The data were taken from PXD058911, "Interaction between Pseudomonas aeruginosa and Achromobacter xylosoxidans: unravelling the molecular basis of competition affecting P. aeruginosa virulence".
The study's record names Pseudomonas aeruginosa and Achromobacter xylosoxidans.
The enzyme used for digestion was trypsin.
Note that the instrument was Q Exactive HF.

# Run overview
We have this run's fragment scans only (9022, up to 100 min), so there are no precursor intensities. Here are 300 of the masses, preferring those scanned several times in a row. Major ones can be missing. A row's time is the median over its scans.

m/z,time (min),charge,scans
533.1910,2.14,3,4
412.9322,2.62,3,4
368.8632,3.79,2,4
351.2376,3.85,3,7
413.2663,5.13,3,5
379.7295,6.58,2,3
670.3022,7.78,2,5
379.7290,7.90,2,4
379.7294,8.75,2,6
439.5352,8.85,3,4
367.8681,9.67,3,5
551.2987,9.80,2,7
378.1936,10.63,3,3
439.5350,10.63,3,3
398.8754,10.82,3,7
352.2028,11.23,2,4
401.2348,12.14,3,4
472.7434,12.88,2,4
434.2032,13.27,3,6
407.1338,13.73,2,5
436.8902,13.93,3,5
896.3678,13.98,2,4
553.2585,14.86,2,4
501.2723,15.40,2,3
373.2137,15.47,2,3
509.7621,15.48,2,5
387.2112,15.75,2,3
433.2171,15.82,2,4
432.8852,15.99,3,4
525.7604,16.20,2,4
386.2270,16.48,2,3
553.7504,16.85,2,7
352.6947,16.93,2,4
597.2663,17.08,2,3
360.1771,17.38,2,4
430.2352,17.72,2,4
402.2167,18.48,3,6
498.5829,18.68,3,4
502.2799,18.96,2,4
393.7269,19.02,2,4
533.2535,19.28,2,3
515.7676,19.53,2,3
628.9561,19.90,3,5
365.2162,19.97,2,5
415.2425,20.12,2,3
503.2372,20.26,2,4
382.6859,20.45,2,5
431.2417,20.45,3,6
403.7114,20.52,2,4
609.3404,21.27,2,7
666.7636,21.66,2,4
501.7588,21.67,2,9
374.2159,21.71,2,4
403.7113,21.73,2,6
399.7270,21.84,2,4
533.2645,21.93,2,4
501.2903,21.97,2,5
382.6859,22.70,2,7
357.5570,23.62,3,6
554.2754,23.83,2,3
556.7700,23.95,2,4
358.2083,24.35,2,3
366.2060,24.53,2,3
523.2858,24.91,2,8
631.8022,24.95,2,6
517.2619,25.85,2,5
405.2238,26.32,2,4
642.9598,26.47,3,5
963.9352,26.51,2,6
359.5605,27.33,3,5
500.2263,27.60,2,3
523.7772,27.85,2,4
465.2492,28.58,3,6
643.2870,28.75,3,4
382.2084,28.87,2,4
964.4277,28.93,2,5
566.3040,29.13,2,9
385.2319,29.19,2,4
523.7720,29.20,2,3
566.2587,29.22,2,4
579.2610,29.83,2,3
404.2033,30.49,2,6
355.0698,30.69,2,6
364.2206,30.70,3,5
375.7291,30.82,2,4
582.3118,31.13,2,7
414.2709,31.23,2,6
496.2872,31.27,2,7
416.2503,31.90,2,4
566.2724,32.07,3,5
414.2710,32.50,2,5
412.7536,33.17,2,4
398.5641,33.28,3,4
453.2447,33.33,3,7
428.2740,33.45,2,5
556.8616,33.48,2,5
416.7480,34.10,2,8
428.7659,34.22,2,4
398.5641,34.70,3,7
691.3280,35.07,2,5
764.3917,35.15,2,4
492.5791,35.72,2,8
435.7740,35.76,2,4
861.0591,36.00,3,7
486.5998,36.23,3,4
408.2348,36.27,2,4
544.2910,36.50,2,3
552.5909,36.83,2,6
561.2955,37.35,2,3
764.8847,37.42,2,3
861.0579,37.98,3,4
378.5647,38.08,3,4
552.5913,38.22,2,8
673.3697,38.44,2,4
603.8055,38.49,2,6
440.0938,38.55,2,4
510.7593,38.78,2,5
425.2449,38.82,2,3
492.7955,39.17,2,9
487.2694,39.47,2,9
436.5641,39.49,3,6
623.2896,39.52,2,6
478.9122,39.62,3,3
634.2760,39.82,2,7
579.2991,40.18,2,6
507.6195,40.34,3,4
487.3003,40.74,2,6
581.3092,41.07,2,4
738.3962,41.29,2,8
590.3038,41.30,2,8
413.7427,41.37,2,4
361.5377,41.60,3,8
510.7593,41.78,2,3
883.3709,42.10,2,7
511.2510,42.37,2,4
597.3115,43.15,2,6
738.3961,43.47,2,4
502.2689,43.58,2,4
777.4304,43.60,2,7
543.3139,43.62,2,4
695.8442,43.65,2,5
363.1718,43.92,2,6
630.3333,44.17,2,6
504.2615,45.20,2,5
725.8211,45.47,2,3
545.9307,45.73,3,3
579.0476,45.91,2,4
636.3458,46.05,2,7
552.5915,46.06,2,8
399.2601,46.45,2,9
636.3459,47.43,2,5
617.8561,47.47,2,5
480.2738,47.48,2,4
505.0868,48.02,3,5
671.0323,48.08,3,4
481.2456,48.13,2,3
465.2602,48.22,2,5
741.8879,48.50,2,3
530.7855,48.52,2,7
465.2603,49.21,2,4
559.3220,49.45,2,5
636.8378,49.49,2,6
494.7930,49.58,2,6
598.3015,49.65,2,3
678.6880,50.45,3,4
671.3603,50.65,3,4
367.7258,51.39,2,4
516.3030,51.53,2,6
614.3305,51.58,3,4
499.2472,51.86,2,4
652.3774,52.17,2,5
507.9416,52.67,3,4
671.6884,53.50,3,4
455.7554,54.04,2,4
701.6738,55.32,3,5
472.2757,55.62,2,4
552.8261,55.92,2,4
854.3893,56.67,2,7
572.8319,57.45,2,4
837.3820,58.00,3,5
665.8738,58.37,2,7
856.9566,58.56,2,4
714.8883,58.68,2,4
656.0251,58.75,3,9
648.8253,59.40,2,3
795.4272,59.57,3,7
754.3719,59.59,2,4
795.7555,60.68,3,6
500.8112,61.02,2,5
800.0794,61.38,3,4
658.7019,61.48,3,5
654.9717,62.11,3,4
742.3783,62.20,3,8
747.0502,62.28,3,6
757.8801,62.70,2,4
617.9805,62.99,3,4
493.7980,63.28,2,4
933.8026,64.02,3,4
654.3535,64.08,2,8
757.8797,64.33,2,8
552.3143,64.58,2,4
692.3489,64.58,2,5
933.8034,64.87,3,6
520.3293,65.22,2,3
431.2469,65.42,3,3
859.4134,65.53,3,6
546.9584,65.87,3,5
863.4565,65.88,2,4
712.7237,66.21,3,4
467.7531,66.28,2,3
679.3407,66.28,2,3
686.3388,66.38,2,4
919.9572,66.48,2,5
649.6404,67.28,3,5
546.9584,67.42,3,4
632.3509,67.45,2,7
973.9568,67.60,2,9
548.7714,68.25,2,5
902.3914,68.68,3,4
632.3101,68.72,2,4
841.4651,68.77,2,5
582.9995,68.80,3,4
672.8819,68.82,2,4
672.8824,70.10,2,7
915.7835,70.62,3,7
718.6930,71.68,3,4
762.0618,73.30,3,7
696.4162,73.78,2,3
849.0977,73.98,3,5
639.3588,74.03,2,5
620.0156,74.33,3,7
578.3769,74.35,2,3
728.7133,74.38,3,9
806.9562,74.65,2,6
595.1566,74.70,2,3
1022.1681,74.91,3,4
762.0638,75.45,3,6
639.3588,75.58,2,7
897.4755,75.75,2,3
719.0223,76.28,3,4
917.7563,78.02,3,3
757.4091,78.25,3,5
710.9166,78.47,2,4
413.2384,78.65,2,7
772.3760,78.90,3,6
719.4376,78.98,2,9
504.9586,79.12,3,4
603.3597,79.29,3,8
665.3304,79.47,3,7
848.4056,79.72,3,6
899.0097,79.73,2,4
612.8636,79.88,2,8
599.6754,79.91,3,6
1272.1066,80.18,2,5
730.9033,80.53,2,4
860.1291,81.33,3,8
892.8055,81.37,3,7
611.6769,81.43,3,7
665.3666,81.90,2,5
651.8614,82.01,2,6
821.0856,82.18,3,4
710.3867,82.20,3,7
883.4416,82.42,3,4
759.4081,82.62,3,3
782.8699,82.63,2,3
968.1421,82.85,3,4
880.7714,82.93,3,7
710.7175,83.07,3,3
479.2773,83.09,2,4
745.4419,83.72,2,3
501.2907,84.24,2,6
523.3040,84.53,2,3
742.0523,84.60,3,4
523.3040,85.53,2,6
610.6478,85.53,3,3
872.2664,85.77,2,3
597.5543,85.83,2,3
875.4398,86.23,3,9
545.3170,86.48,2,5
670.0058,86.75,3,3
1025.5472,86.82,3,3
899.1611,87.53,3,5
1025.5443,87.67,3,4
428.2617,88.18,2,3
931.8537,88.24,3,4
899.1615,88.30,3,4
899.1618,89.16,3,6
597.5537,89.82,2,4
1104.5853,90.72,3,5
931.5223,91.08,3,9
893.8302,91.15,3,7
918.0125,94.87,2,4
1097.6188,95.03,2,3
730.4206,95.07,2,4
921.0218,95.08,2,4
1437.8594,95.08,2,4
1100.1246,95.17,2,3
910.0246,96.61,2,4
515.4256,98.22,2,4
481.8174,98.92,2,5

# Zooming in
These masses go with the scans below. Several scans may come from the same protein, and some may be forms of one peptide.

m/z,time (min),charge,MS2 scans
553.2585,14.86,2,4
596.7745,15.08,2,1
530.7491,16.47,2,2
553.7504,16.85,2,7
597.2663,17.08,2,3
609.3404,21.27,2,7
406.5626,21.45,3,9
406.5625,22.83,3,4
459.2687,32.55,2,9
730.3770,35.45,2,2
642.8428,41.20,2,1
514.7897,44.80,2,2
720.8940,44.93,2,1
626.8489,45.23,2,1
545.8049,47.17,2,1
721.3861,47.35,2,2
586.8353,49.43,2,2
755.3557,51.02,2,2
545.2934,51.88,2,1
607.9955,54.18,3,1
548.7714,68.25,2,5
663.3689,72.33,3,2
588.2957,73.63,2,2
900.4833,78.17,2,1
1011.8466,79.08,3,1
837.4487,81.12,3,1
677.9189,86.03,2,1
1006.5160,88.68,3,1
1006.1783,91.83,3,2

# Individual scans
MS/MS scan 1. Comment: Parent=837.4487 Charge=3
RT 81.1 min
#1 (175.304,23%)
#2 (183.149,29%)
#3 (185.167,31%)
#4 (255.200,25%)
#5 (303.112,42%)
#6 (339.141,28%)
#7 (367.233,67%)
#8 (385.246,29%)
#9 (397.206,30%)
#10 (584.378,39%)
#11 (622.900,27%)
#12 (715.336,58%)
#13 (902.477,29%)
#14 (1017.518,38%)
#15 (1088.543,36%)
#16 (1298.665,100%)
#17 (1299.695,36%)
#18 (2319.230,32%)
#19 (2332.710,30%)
Explained peaks: 185.167 -> a2, 367.233 -> b4-H2O, 385.246 -> b4, 397.206 -> int PLAD, 584.378 -> y5, 902.477 -> y8, 1017.518 -> y9, 1088.543 -> y10, 1298.665 -> y12
First choice: LVATIPAAEAFQPLADSAC(+57.02)PLVQK, 0.90
Source protein: ABC transporter permease (AL504_11905, A0A120LHA5, Alcaligenes xylosoxydans)

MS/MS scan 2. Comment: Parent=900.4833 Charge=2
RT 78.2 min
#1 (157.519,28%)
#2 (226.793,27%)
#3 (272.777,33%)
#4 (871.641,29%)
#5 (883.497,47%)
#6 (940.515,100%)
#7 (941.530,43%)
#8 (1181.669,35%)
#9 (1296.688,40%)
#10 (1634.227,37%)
Explained peaks: 883.497 -> y8, 940.515 -> y9, 1181.669 -> y11, 1296.688 -> y12
First choice: GVFTVDQLGPAIQGIER, 0.90
Source protein: DUF1840 domain-containing protein (AL504_18460, A0A0X8P0T5, Alcaligenes xylosoxydans)

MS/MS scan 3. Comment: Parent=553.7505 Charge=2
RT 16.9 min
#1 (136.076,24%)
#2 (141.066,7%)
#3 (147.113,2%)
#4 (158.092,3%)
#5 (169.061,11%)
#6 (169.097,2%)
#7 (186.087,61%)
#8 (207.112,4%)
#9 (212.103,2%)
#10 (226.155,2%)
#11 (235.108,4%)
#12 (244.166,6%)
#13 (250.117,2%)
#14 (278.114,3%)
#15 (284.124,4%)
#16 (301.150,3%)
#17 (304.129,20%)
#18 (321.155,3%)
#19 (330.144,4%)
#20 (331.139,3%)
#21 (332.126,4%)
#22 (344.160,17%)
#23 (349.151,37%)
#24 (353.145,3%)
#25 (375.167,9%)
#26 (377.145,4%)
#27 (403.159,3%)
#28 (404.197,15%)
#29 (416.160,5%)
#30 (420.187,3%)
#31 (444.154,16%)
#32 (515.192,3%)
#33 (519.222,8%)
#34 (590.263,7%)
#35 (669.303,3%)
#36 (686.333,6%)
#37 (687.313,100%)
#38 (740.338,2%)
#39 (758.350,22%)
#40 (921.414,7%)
Explained peaks: 136.076 -> imm. Y, 147.113 -> y1, 158.092 -> a2, 169.061 -> b2-NH3, 169.097 -> int AP, 186.087 -> b2, 207.112 -> int YA-CO, 226.155 -> y2-H2O, 235.108 -> int YA, 244.166 -> y2, 250.117 -> int NY-CO, 278.114 -> int NY, 284.124 -> int PAN(+0.98), 321.155 -> a3, 331.139 -> b3-H2O, 332.126 -> b3-NH3, 344.160 -> y6^2, 349.151 -> b3, 403.159 -> b4-NH3, 404.197 -> y3, 420.187 -> b4, 444.154 -> int PAN(+0.98)C(+57.02), 519.222 -> y4, 590.263 -> y5, 687.313 -> y6, 758.350 -> y7, 921.414 -> y8
First choice: ANYAPAN(+0.98)C(+57.02)PK, 0.99
Source protein: Pilin (pilA, Q8KQ18, Pseudomonas aeruginosa)

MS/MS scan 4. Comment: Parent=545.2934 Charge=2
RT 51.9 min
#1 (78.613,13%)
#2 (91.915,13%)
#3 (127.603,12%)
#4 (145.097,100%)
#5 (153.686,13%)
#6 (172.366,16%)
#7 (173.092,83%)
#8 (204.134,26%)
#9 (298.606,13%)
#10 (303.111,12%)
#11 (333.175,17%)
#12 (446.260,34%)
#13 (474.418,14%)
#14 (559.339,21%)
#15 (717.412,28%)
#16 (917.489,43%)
Explained peaks: 145.097 -> a2, 173.092 -> b2, 204.134 -> y2, 333.175 -> y3, 446.260 -> y4, 559.339 -> y5, 717.412 -> y7, 917.489 -> y9
First choice: TAAESAILEGK, 0.99
Source protein: Pilin (pilA, Q8KQ18, Pseudomonas aeruginosa)

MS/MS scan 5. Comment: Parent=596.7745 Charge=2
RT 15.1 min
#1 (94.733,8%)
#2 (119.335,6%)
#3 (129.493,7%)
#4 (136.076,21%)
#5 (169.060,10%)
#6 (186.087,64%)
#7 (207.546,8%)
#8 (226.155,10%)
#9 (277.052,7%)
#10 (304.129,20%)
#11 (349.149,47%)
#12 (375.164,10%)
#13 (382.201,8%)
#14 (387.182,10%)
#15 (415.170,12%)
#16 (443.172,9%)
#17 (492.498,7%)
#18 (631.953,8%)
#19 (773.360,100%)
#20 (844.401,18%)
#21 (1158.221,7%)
Compared with scan 3, the neutral mass is about 86.05 Da heavier. Shared peaks include that scan's b2 and b3. Shifted by that mass, divided by the ion's charge: scan 3's y6 to 773.360 (y7 here), y6^2 to 387.182 (y7^2 here), y7 to 844.401 (y8 here).
Explained peaks: 136.076 -> imm. Y, 169.060 -> b2-NH3, 186.087 -> b2, 226.155 -> int PK, 349.149 -> b3, 387.182 -> y7^2, 443.172 -> int PANC(+57.02), 773.360 -> y7, 844.401 -> y8
First choice: ANYAPANC(+57.02)PKS, 0.90
Source protein: Pilin (pilA, Q8KQ18, Pseudomonas aeruginosa)

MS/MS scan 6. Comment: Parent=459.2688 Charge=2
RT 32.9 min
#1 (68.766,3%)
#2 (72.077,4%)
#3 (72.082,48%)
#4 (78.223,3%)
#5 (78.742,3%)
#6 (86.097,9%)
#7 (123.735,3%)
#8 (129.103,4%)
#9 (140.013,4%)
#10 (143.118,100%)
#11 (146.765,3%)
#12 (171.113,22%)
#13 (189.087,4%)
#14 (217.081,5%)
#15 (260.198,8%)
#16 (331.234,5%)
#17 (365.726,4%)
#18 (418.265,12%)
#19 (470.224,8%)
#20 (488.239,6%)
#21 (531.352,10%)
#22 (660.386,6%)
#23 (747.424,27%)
Explained peaks: 72.082 -> imm. V, 86.097 -> imm. L/I, 129.103 -> y1-H2O, 143.118 -> a2, 171.113 -> b2, 189.087 -> int SE-CO, 217.081 -> int SE, 260.198 -> y2, 331.234 -> y3, 418.265 -> y4, 531.352 -> y5, 660.386 -> y6, 747.424 -> y7
First choice: AVSEISALK, 0.99
Source protein: Pilin (pilA, Q8KQ18, Pseudomonas aeruginosa)

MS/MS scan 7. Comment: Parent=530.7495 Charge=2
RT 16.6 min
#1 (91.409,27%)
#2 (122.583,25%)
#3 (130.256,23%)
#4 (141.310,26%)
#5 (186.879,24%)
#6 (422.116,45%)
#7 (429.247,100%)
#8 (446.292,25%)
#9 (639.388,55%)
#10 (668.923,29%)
Explained peaks: 422.116 -> b3, 429.247 -> y4, 639.388 -> y6
First choice: M(+15.99)NC(+57.02)PLPQGK, 0.90
Source protein: Chitin-binding protein CbpD (cbpD, Q9I589, Pseudomonas aeruginosa) (or a close relative)

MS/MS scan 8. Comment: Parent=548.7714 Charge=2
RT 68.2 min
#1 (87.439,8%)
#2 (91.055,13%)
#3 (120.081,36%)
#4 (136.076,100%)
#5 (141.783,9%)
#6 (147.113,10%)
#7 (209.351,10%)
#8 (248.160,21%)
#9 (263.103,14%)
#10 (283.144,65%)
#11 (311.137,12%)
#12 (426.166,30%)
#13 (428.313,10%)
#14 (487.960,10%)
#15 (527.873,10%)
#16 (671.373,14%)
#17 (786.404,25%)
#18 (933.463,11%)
Explained peaks: 120.081 -> imm. F, 136.076 -> imm. Y, 147.113 -> y1, 248.160 -> y2, 263.103 -> int FD, 283.144 -> a2, 311.137 -> b2, 426.166 -> b3, 671.373 -> y5, 786.404 -> y6, 933.463 -> y7
First choice: YFDFYITK, 0.99
Source protein: Chitin-binding protein CbpD (cbpD, Q9I589, Pseudomonas aeruginosa) (or a close relative)

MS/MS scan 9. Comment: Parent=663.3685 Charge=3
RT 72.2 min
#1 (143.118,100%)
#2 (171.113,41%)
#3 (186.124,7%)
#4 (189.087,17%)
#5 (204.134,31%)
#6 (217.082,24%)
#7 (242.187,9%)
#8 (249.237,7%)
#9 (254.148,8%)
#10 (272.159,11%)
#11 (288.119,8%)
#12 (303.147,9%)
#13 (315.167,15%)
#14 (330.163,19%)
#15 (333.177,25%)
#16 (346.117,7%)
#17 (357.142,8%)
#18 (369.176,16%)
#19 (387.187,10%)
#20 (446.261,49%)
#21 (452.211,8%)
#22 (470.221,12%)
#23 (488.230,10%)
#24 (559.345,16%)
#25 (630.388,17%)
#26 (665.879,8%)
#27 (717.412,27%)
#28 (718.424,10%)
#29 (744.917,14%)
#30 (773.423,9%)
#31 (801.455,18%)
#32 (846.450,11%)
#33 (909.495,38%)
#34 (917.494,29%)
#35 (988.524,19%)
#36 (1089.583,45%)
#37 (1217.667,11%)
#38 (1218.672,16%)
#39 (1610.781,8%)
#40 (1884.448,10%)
Compared with scan 4, the neutral mass is about 898.51 Da heavier. Shared peaks include that scan's y2, y3, y4, y5, y7 and y9.
Explained peaks: 143.118 -> a2, 171.113 -> b2, 186.124 -> y2-H2O, 189.087 -> int SE-CO, 204.134 -> y2, 217.082 -> int SE, 242.187 -> int LK, 254.148 -> int ISA-H2O, 272.159 -> int ISA, 288.119 -> int AES, 315.167 -> y3-H2O, 330.163 -> int SEI, 333.177 -> y3, 369.176 -> b4-H2O, 387.187 -> b4, 446.261 -> y4, 559.345 -> y5, 630.388 -> y6, 665.879 -> y13^2, 717.412 -> y7, 744.917 -> y15^2, 801.455 -> y16^2, 846.450 -> y8, 909.495 -> y18^2, 917.494 -> y9, 988.524 -> y10, 1089.583 -> y11, 1217.667 -> y12, 1218.672 -> y12+i
First choice: AVSEISALKTAAESAILEGK, 0.99
Source protein: Pilin (pilA, Q8KQ18, Pseudomonas aeruginosa)

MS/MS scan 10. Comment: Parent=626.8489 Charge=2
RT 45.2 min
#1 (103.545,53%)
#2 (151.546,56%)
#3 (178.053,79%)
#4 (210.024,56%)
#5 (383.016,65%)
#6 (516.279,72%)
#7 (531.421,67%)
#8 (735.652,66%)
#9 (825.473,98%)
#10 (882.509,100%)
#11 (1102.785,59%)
Explained peaks: 516.279 -> y5, 825.473 -> y8, 882.509 -> y9
First choice: AADLGPLVSPNAK, 0.90
Source protein: methylmalonate-semialdehyde dehydrogenase (CoA acylating) (O9570_02040, A0A0D6GMD5, Alcaligenes xylosoxydans)

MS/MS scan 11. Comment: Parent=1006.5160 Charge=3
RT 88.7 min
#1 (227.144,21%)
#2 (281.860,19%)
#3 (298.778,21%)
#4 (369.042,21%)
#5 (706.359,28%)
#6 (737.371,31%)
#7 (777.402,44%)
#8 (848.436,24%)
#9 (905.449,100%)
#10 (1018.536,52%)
Explained peaks: 706.359 -> y7, 737.371 -> b6, 777.402 -> y8, 848.436 -> y9, 905.449 -> y10, 1018.536 -> y11
First choice: NHC(+57.02)VILPDADPEVALNQLLGAAFGAAGQR, 0.60
Source protein: methylmalonate-semialdehyde dehydrogenase (CoA acylating) (O9570_02040, A0A0D6GMD5, Alcaligenes xylosoxydans), if the peptide is right

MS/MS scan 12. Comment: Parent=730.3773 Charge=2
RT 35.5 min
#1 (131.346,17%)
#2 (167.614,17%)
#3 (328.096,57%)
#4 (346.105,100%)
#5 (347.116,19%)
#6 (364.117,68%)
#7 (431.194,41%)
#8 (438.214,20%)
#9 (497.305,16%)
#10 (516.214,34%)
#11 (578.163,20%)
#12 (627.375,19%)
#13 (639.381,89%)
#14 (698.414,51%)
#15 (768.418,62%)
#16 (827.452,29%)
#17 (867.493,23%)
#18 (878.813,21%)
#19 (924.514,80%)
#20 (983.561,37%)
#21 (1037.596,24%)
Explained peaks: none made
First choice: unknown

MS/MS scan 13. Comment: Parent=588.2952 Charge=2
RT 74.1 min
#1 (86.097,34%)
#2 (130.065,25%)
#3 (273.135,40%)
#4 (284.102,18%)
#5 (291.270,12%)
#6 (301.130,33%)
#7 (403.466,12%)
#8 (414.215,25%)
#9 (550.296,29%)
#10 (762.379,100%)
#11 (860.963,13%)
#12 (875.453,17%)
Explained peaks: 86.097 -> imm. L/I, 273.135 -> a2, 284.102 -> b2-NH3, 301.130 -> b2, 414.215 -> b3, 550.296 -> y4, 762.379 -> y6, 875.453 -> y7
First choice: NWLPDFVER, 0.90
Source protein: methylmalonate-semialdehyde dehydrogenase (CoA acylating) (O9570_02040, A0A0D6GMD5, Alcaligenes xylosoxydans)

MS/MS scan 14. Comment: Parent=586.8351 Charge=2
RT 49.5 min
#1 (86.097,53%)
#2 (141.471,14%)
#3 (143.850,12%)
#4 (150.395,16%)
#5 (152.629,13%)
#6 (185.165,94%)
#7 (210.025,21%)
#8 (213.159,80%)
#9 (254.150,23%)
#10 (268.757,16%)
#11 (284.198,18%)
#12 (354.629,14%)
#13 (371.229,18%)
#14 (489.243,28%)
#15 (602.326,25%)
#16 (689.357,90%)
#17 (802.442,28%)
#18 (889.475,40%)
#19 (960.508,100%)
Explained peaks: 86.097 -> imm. L/I, 185.165 -> a2, 213.159 -> b2, 284.198 -> b3, 371.229 -> b4, 489.243 -> y5, 602.326 -> y6, 689.357 -> y7, 802.442 -> y8, 889.475 -> y9, 960.508 -> y10
First choice: VLASLSLEAGGR, 0.99
Source protein: Immunomodulating metalloprotease (impA, Q9I5W4, Pseudomonas aeruginosa)

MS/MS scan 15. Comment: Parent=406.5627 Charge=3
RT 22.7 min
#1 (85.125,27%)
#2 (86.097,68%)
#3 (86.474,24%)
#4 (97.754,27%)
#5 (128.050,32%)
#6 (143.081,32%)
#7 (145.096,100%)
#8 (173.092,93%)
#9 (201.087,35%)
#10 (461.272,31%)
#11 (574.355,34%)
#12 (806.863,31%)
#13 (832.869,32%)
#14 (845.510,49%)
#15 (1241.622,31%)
Against scan 4, the neutral mass is about 128.09 Da heavier. Shared peaks include that scan's b2. Moved by the same mass: scan 4's y3 to 461.272 (y4 here), y4 to 574.355 (y5 here), y7 to 845.510 (y8 here).
Explained peaks: 86.097 -> imm. L/I, 143.081 -> int AA, 145.096 -> a2, 173.092 -> b2, 201.087 -> int AE, 461.272 -> y4, 574.355 -> y5, 845.510 -> y8
First choice: TAAESAILEGKK, 0.90
Source protein: Pilin (pilA, Q8KQ18, Pseudomonas aeruginosa)

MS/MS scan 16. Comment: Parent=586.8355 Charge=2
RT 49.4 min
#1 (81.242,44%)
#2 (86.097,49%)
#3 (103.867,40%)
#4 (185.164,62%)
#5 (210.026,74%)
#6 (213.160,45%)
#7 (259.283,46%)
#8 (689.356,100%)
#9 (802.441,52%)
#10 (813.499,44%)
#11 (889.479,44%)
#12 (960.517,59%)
The same precursor as scan 14 and at about the same time. Recurring here: scan 14's b2, y7, y8, y9 and y10.
Explained peaks: 86.097 -> imm. L/I, 185.164 -> a2, 213.160 -> b2, 689.356 -> y7, 802.441 -> y8, 889.479 -> y9, 960.517 -> y10
First choice: VLASLSLEAGGR, 0.90
Source protein: Immunomodulating metalloprotease (impA, Q9I5W4, Pseudomonas aeruginosa)

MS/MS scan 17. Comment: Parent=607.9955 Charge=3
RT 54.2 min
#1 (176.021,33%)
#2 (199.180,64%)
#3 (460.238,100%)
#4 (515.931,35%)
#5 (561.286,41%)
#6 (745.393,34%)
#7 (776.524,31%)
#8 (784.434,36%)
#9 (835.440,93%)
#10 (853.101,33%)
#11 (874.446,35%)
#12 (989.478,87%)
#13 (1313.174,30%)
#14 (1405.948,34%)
Explained peaks: 460.238 -> y4, 561.286 -> y5, 835.440 -> b7, 874.446 -> y8
First choice: IFSRPAYIEALTPSEK, 0.90
Source protein: Glutathione S-transferase (AL504_17975, A0A0A5JBS7, Alcaligenes xylosoxydans)

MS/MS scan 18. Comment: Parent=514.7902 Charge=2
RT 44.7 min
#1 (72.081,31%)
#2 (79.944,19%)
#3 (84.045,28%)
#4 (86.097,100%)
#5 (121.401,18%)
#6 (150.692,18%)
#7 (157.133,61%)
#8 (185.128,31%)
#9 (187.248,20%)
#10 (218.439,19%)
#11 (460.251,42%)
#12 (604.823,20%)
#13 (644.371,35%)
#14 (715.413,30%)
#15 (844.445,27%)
Explained peaks: 72.081 -> imm. V, 84.045 -> imm. E-H2O, 86.097 -> imm. L/I, 157.133 -> a2, 185.128 -> b2, 460.251 -> y4, 644.371 -> y6, 715.413 -> y7, 844.445 -> y8
First choice: ALEAAIDAVR, 0.90
Source protein: Chaperone protein ClpB (clpB, A0A0D6I4R6, Alcaligenes xylosoxydans)

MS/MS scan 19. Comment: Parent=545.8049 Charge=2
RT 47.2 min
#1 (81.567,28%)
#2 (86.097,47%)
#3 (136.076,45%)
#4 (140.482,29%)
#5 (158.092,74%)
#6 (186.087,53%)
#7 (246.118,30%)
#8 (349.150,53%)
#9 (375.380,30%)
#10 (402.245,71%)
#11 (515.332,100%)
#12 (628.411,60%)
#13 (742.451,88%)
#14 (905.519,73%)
Explained peaks: 86.097 -> imm. L/I, 136.076 -> imm. Y, 158.092 -> a2, 186.087 -> b2, 349.150 -> b3, 402.245 -> y4, 515.332 -> y5, 628.411 -> y6, 742.451 -> y7, 905.519 -> y8
First choice: NAYNLIVAGR, 0.99
Source protein: Immunomodulating metalloprotease (impA, Q9I5W4, Pseudomonas aeruginosa)

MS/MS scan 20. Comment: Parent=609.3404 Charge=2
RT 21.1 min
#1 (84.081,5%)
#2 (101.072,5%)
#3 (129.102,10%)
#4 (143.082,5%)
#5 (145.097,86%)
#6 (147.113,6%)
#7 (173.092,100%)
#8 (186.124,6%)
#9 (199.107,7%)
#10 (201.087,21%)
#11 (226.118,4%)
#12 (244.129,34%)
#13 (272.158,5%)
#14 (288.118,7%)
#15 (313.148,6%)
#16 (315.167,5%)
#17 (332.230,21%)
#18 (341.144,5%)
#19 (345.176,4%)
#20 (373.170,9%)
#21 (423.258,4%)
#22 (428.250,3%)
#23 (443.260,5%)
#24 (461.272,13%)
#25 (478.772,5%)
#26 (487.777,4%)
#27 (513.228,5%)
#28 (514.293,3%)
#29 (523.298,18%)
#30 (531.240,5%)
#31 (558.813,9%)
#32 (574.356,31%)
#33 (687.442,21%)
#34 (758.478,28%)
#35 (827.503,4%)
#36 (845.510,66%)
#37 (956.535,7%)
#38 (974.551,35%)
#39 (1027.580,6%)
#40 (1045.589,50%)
The same neutral mass as scan 15, at another charge, but 2 min earlier. The peaks in common include that scan's b2, y4, y5 and y8.
Explained peaks: 84.081 -> imm. K-NH3, 129.102 -> y1-H2O, 143.082 -> int AA, 145.097 -> a2, 147.113 -> y1, 173.092 -> b2, 186.124 -> int GK, 201.087 -> int AE, 226.118 -> b3-H2O, 244.129 -> b3, 272.158 -> int SAI, 288.118 -> int AES, 315.167 -> int EGK, 332.230 -> y3, 345.176 -> a4, 373.170 -> b4, 423.258 -> y8^2, 428.250 -> int LEGK, 443.260 -> y4-H2O, 461.272 -> y4, 478.772 -> y9-H2O^2, 487.777 -> y9^2, 513.228 -> b6-H2O, 514.293 -> y10-H2O^2, 523.298 -> y10^2, 531.240 -> b6, 558.813 -> y11^2, 574.356 -> y5, 687.442 -> y6, 758.478 -> y7, 827.503 -> y8-H2O, 845.510 -> y8, 956.535 -> y9-H2O, 974.551 -> y9, 1027.580 -> y10-H2O, 1045.589 -> y10
First choice: TAAESAILEGKK, 0.99
Source protein: Pilin (pilA, Q8KQ18, Pseudomonas aeruginosa)

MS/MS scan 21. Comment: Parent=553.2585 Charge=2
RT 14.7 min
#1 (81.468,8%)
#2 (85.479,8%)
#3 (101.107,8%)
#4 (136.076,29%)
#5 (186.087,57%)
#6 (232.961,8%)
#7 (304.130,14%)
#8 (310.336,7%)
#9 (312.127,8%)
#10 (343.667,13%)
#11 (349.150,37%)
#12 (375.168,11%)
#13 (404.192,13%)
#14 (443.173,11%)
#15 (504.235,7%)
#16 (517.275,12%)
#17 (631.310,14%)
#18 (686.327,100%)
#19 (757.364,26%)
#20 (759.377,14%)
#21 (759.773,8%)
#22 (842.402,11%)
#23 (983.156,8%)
Compared with scan 3, the neutral mass is about 0.98 Da lighter. Shared peaks include that scan's b2, b3 and y3. Moved by the same mass, divided by the ion's charge: scan 3's y6 to 686.327, y6^2 to 343.667, y7 to 757.364.
Explained peaks: 101.107 -> imm. K, 136.076 -> imm. Y, 186.087 -> b2, 343.667 -> y6^2, 349.150 -> b3, 404.192 -> y3, 443.173 -> int PANC(+57.02), 686.327 -> y6, 757.364 -> y7
First choice: ANYAPANC(+57.02)PK, 0.90
Source protein: Pilin (pilA, Q8KQ18, Pseudomonas aeruginosa)

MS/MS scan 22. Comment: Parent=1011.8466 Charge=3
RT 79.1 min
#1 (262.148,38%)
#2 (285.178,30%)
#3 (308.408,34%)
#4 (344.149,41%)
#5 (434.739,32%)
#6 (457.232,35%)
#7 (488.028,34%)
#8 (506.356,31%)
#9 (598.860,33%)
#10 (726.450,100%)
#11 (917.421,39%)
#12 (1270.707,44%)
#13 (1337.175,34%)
Explained peaks: 344.149 -> b3, 457.232 -> b4, 726.450 -> y6, 1270.707 -> y11, 1337.175 -> y23-NH3^2
First choice: DIDLYNKPEDISVM(+15.99)NPYGQVPILVER, 0.60
Source protein: Glutathione S-transferase (AL504_17975, A0A0A5JBS7, Alcaligenes xylosoxydans), if the peptide is right

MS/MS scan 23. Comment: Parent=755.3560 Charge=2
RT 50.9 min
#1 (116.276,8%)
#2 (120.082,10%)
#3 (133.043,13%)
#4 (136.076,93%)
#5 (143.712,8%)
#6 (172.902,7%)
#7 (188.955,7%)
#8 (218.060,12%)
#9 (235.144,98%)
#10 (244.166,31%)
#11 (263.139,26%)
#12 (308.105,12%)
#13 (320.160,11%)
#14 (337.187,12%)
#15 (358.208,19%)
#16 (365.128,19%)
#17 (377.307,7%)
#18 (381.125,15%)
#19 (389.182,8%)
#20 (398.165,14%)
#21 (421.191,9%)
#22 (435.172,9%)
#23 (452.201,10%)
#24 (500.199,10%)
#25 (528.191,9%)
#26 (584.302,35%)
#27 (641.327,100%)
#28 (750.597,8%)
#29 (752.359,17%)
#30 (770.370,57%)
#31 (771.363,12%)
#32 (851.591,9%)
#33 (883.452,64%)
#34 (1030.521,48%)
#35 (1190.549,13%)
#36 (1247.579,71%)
Explained peaks: 120.082 -> imm. F, 133.043 -> imm. C(cam), 136.076 -> imm. Y, 218.060 -> int GC(+57.02), 235.144 -> a2, 244.166 -> y2, 263.139 -> b2, 308.105 -> int C(+57.02)F, 320.160 -> b3, 358.208 -> y3, 365.128 -> int GC(+57.02)F, 381.125 -> int YGC(+57.02), 398.165 -> int GPEN, 421.191 -> int C(+57.02)FL, 528.191 -> int YGC(+57.02)F, 584.302 -> y5, 641.327 -> y6, 752.359 -> y7-H2O, 770.370 -> y7, 883.452 -> y8, 1030.521 -> y9, 1190.549 -> y10, 1247.579 -> y11
First choice: VYGC(+57.02)FLEGPENPK, 0.99
Source protein: Chitin-binding protein CbpD (cbpD, Q9I589, Pseudomonas aeruginosa) (or a close relative)

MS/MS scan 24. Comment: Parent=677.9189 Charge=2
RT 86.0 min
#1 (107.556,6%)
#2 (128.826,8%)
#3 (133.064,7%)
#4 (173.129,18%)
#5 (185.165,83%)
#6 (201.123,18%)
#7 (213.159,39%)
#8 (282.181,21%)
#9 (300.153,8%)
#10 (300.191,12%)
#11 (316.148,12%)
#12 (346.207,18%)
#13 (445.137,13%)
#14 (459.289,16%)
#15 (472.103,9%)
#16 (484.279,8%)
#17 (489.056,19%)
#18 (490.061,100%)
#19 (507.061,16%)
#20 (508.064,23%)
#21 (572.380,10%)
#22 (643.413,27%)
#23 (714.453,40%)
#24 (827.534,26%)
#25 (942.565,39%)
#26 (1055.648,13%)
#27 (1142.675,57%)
Explained peaks: 185.165 -> a2, 201.123 -> y2-NH3, 213.159 -> b2, 282.181 -> b3-H2O, 300.153 -> int DLA, 300.191 -> b3, 316.148 -> int SLD, 346.207 -> y4, 459.289 -> y5, 572.380 -> y6, 643.413 -> y7, 714.453 -> y8, 827.534 -> y9, 942.565 -> y10, 1055.648 -> y11, 1142.675 -> y12
First choice: VLSLDLAALLAGAK, 0.99
Source protein: Chaperone protein ClpB (clpB, A0A0D6I4R6, Alcaligenes xylosoxydans)

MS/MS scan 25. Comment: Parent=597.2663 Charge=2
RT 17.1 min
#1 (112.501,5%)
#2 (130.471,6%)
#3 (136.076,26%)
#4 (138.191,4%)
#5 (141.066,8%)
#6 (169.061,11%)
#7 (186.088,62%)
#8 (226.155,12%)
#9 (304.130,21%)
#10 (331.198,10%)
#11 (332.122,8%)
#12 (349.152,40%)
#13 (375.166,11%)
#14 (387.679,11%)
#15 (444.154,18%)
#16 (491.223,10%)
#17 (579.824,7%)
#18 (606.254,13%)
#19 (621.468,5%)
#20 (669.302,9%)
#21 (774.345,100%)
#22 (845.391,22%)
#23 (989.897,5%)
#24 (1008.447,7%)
Compared with scan 5, this peptide measures about 0.98 Da heavier. Shared peaks include that scan's b2 and b3. Moved by the same mass, divided by the ion's charge: that scan's y7 to 774.345, y7^2 to 387.679, y8 to 845.391.
Explained peaks: 136.076 -> imm. Y, 169.061 -> b2-NH3, 186.088 -> b2, 226.155 -> int PK, 331.198 -> y3, 332.122 -> b3-NH3, 349.152 -> b3, 387.679 -> y7^2, 444.154 -> int PAN(+0.98)C(+57.02), 491.223 -> y4, 606.254 -> y5, 669.302 -> int PAN(+0.98)C(+57.02)PK, 774.345 -> y7, 845.391 -> y8, 1008.447 -> y9
First choice: ANYAPAN(+0.98)C(+57.02)PKS, 0.99
Source protein: Pilin (pilA, Q8KQ18, Pseudomonas aeruginosa)

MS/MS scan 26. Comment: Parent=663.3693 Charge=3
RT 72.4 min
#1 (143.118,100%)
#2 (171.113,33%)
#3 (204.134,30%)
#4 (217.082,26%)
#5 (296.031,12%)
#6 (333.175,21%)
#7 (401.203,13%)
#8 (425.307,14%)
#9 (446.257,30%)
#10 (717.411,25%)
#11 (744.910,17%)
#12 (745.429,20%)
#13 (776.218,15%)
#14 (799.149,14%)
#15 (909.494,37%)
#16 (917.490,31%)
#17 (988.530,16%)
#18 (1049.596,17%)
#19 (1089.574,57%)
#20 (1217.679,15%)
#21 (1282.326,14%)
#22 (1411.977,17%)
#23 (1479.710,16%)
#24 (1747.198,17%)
Same precursor as scan 9 and at about the same time. Shared peaks include scan 9's y4, y7, y9, y10, y11, y12, y15^2 and y18^2.
Explained peaks: 143.118 -> a2, 171.113 -> b2, 204.134 -> y2, 217.082 -> int SE, 333.175 -> y3, 401.203 -> int EISA, 446.257 -> y4, 717.411 -> y7, 744.910 -> y15^2, 909.494 -> y18^2, 917.490 -> y9, 988.530 -> y10, 1089.574 -> y11, 1217.679 -> y12
First choice: AVSEISALKTAAESAILEGK, 0.99
Source protein: Pilin (pilA, Q8KQ18, Pseudomonas aeruginosa)

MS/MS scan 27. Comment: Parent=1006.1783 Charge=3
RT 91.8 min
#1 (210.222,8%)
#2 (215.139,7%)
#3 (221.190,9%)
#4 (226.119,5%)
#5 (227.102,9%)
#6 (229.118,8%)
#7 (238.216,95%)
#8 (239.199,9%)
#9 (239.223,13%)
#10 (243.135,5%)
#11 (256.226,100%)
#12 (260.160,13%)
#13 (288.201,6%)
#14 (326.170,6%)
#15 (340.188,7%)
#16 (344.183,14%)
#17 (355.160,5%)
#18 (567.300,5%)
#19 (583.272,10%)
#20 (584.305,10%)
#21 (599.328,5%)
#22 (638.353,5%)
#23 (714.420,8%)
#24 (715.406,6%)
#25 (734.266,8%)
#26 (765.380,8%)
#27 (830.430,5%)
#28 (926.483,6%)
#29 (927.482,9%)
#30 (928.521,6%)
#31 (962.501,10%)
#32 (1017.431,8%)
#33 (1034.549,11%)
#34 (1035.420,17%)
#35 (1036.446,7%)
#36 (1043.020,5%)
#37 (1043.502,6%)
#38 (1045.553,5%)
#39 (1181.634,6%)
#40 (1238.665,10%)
Explained peaks: none made
First choice: no confident match

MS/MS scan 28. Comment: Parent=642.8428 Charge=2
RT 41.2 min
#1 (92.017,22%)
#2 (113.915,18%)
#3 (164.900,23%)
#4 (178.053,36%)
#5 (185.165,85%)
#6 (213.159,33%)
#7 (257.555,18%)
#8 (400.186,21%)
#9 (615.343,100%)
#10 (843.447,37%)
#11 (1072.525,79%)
Explained peaks: 185.165 -> a2, 213.159 -> b2, 615.343 -> y5, 843.447 -> y7, 1072.525 -> y9
First choice: IVNDEVPETLR, 0.90
Source protein: Chaperone protein ClpB (clpB, A0A0D6I4R6, Alcaligenes xylosoxydans)

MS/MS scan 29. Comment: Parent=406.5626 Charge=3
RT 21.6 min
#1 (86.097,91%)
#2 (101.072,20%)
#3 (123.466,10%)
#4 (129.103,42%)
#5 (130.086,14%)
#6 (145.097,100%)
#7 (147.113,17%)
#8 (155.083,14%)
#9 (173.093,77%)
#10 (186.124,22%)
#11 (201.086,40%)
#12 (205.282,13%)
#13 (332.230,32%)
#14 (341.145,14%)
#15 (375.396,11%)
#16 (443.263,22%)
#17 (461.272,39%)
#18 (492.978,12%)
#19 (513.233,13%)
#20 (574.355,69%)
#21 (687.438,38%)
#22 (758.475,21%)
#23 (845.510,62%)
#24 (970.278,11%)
The same neutral mass as scan 20, at another charge. The peaks in common include scan 20's b2, y1, y3, y4, y5, y6, y7 and y8.
Explained peaks: 86.097 -> imm. L/I, 129.103 -> y1-H2O, 130.086 -> y1-NH3, 145.097 -> a2, 147.113 -> y1, 155.083 -> b2-H2O, 173.093 -> b2, 186.124 -> int GK, 201.086 -> int AE, 332.230 -> y3, 443.263 -> y4-H2O, 461.272 -> y4, 513.233 -> b6-H2O, 574.355 -> y5, 687.438 -> y6, 758.475 -> y7, 845.510 -> y8
First choice: TAAESAILEGKK, 0.99
Source protein: Pilin (pilA, Q8KQ18, Pseudomonas aeruginosa)

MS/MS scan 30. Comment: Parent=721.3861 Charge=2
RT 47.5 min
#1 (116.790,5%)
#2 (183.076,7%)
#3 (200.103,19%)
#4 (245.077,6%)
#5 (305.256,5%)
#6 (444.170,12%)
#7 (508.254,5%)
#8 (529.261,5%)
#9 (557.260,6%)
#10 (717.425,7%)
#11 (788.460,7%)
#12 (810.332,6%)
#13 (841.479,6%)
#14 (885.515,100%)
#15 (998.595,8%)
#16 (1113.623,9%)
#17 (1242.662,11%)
Explained peaks: 183.076 -> b2-NH3, 200.103 -> b2, 245.077 -> int Q(+0.98)D, 444.170 -> b4, 529.261 -> a5, 557.260 -> b5, 717.425 -> y7, 788.460 -> y8, 885.515 -> y9, 998.595 -> y10, 1113.623 -> y11, 1242.662 -> y12
First choice: AQQ(+0.98)DLPAGATVTLR, 0.90
Source protein: Chitin-binding protein CbpD (cbpD, Q9I589, Pseudomonas aeruginosa) (or a close relative)

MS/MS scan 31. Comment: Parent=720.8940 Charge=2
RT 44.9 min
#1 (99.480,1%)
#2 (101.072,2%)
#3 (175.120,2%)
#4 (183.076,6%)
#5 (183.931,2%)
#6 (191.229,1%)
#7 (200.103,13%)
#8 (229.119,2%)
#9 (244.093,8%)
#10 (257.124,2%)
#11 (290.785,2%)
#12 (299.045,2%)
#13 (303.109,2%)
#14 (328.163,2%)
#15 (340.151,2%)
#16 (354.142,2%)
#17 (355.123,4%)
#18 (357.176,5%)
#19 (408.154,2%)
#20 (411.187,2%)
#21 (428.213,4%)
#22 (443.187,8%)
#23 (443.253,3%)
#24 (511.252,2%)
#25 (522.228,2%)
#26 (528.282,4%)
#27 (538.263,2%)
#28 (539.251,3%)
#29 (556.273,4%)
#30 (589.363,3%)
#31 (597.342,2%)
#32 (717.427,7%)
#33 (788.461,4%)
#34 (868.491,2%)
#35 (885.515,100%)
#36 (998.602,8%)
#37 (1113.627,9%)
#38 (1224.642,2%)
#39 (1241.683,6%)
Compared with scan 30, this peptide measures about 0.98 Da lighter. Recurring here: that scan's b2, y7, y8, y9, y10 and y11. Shifted by that mass: scan 30's b4 to 443.187, b5 to 556.273, y12 to 1241.683.
Explained peaks: 101.072 -> imm. Q, 175.120 -> y1, 183.076 -> b2-NH3, 200.103 -> b2, 229.119 -> int DL, 244.093 -> int QD, 257.124 -> int QQ, 328.163 -> b3, 357.176 -> int QDL, 443.187 -> b4, 528.282 -> a5, 538.263 -> b5-H2O, 539.251 -> b5-NH3, 556.273 -> b5, 589.363 -> y5, 717.427 -> y7, 788.461 -> y8, 868.491 -> y9-NH3, 885.515 -> y9, 998.602 -> y10, 1113.627 -> y11, 1224.642 -> y12-NH3, 1241.683 -> y12
First choice: AQQDLPAGATVTLR, 0.99
Source protein: Chitin-binding protein CbpD (cbpD, Q9I589, Pseudomonas aeruginosa) (or a close relative)

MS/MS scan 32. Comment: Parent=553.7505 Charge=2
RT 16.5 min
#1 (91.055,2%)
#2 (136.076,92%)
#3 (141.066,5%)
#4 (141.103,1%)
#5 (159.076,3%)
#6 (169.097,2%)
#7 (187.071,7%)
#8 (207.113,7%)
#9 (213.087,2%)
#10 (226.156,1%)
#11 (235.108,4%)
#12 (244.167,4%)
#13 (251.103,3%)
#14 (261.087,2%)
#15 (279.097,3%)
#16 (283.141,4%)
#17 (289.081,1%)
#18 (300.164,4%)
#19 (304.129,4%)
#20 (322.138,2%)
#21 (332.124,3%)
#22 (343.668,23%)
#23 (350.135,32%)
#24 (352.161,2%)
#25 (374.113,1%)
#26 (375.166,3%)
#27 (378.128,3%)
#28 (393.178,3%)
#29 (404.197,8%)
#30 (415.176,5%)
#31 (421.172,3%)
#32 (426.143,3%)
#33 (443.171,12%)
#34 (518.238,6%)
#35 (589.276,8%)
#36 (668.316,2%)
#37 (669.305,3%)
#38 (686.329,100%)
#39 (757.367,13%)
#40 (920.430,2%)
Relative to scan 21, the neutral mass is about 0.98 Da heavier. Shared peaks include scan 21's y3, y6, y6^2 and y7. Shifted by that mass: scan 21's b2 to 187.071, b3 to 350.135.
Explained peaks: 136.076 -> imm. Y, 141.103 -> int AP-CO, 159.076 -> a2, 169.097 -> int AP, 187.071 -> b2, 207.113 -> int YA-CO, 226.156 -> y2-H2O, 235.108 -> int YA, 244.167 -> y2, 251.103 -> int N(+0.98)Y-CO, 279.097 -> int N(+0.98)Y, 283.141 -> int PAN, 322.138 -> a3, 332.124 -> b3-H2O, 343.668 -> y6^2, 350.135 -> b3, 393.178 -> a4, 404.197 -> y3, 421.172 -> b4, 443.171 -> int PANC(+57.02), 518.238 -> y4, 589.276 -> y5, 669.305 -> y6-NH3, 686.329 -> y6, 757.367 -> y7, 920.430 -> y8
First choice: AN(+0.98)YAPANC(+57.02)PK, 0.98
Source protein: Pilin (pilA, Q8KQ18, Pseudomonas aeruginosa)

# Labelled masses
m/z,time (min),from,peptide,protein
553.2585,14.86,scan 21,ANYAPANC(+57.02)PK,pilA
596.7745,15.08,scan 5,ANYAPANC(+57.02)PKS,pilA
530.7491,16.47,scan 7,M(+15.99)NC(+57.02)PLPQGK,cbpD (or a close relative)
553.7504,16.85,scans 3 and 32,ANYAPAN(+0.98)C(+57.02)PK,pilA
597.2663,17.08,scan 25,ANYAPAN(+0.98)C(+57.02)PKS,pilA
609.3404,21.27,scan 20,TAAESAILEGKK,pilA
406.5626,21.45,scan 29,TAAESAILEGKK,pilA
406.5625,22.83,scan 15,TAAESAILEGKK,pilA
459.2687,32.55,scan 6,AVSEISALK,pilA
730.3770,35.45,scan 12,unassigned,-
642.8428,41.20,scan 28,IVNDEVPETLR,clpB
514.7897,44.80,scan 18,ALEAAIDAVR,clpB
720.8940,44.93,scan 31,AQQDLPAGATVTLR,cbpD (or a close relative)
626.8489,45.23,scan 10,AADLGPLVSPNAK,methylmalonate-semialdehyde dehydrogenase (CoA acylating) (A0A0D6GMD5)
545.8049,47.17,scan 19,NAYNLIVAGR,impA
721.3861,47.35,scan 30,AQQ(+0.98)DLPAGATVTLR,cbpD (or a close relative)
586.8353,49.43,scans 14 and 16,VLASLSLEAGGR,impA
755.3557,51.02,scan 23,VYGC(+57.02)FLEGPENPK,cbpD (or a close relative)
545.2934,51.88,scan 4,TAAESAILEGK,pilA
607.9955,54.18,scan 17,IFSRPAYIEALTPSEK,Glutathione S-transferase (A0A0A5JBS7)
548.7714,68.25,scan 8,YFDFYITK,cbpD (or a close relative)
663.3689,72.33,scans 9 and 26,AVSEISALKTAAESAILEGK,pilA
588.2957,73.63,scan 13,NWLPDFVER,methylmalonate-semialdehyde dehydrogenase (CoA acylating) (A0A0D6GMD5)
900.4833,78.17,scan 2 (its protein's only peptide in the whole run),GVFTVDQLGPAIQGIER,DUF1840 domain-containing protein (A0A0X8P0T5) (rests on one peptide)
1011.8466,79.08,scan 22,DIDLYNKPEDISVM(+15.99)NPYGQVPILVER (uncertain),"Glutathione S-transferase (A0A0A5JBS7), if the peptide is right"
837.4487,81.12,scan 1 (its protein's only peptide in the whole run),LVATIPAAEAFQPLADSAC(+57.02)PLVQK,ABC transporter permease (A0A120LHA5) (rests on one peptide)
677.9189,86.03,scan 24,VLSLDLAALLAGAK,clpB
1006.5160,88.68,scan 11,NHC(+57.02)VILPDADPEVALNQLLGAAFGAAGQR (uncertain),"methylmalonate-semialdehyde dehydrogenase (CoA acylating) (A0A0D6GMD5), if the peptide is right"
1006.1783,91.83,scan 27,unassigned,-

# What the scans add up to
- Scans 3, 4, 5, 6, 9, 15, 20, 21, 25, 26, 29 and 32: 6 peptides of Pilin (pilA, Q8KQ18, Pseudomonas aeruginosa). These scans cover residues 42-62 and 145-155 of its 155 residues.
- Scans 7, 8, 23, 30 and 31: 4 peptides of Chitin-binding protein CbpD (cbpD, Q9I589, Pseudomonas aeruginosa). These scans cover residues 36-48, 133-140, 174-182 and 225-238 of its 389 residues. Each could also come from a close relative.
- Scans 10 and 13: 2 peptides of methylmalonate-semialdehyde dehydrogenase (CoA acylating) (O9570_02040, A0A0D6GMD5, Alcaligenes xylosoxydans). These scans cover residues 298-306 and 319-331 of its 497 residues. Scan 11 may belong here too.
- Scans 14, 16 and 19: 2 peptides of Immunomodulating metalloprotease (impA, Q9I5W4, Pseudomonas aeruginosa). These scans cover residues 124-135 and 747-756 of its 923 residues.
- Scans 18, 24 and 28: 3 peptides of Chaperone protein ClpB (clpB, A0A0D6I4R6, Alcaligenes xylosoxydans). These scans cover residues 134-143, 222-232 and 236-249 of its 868 residues.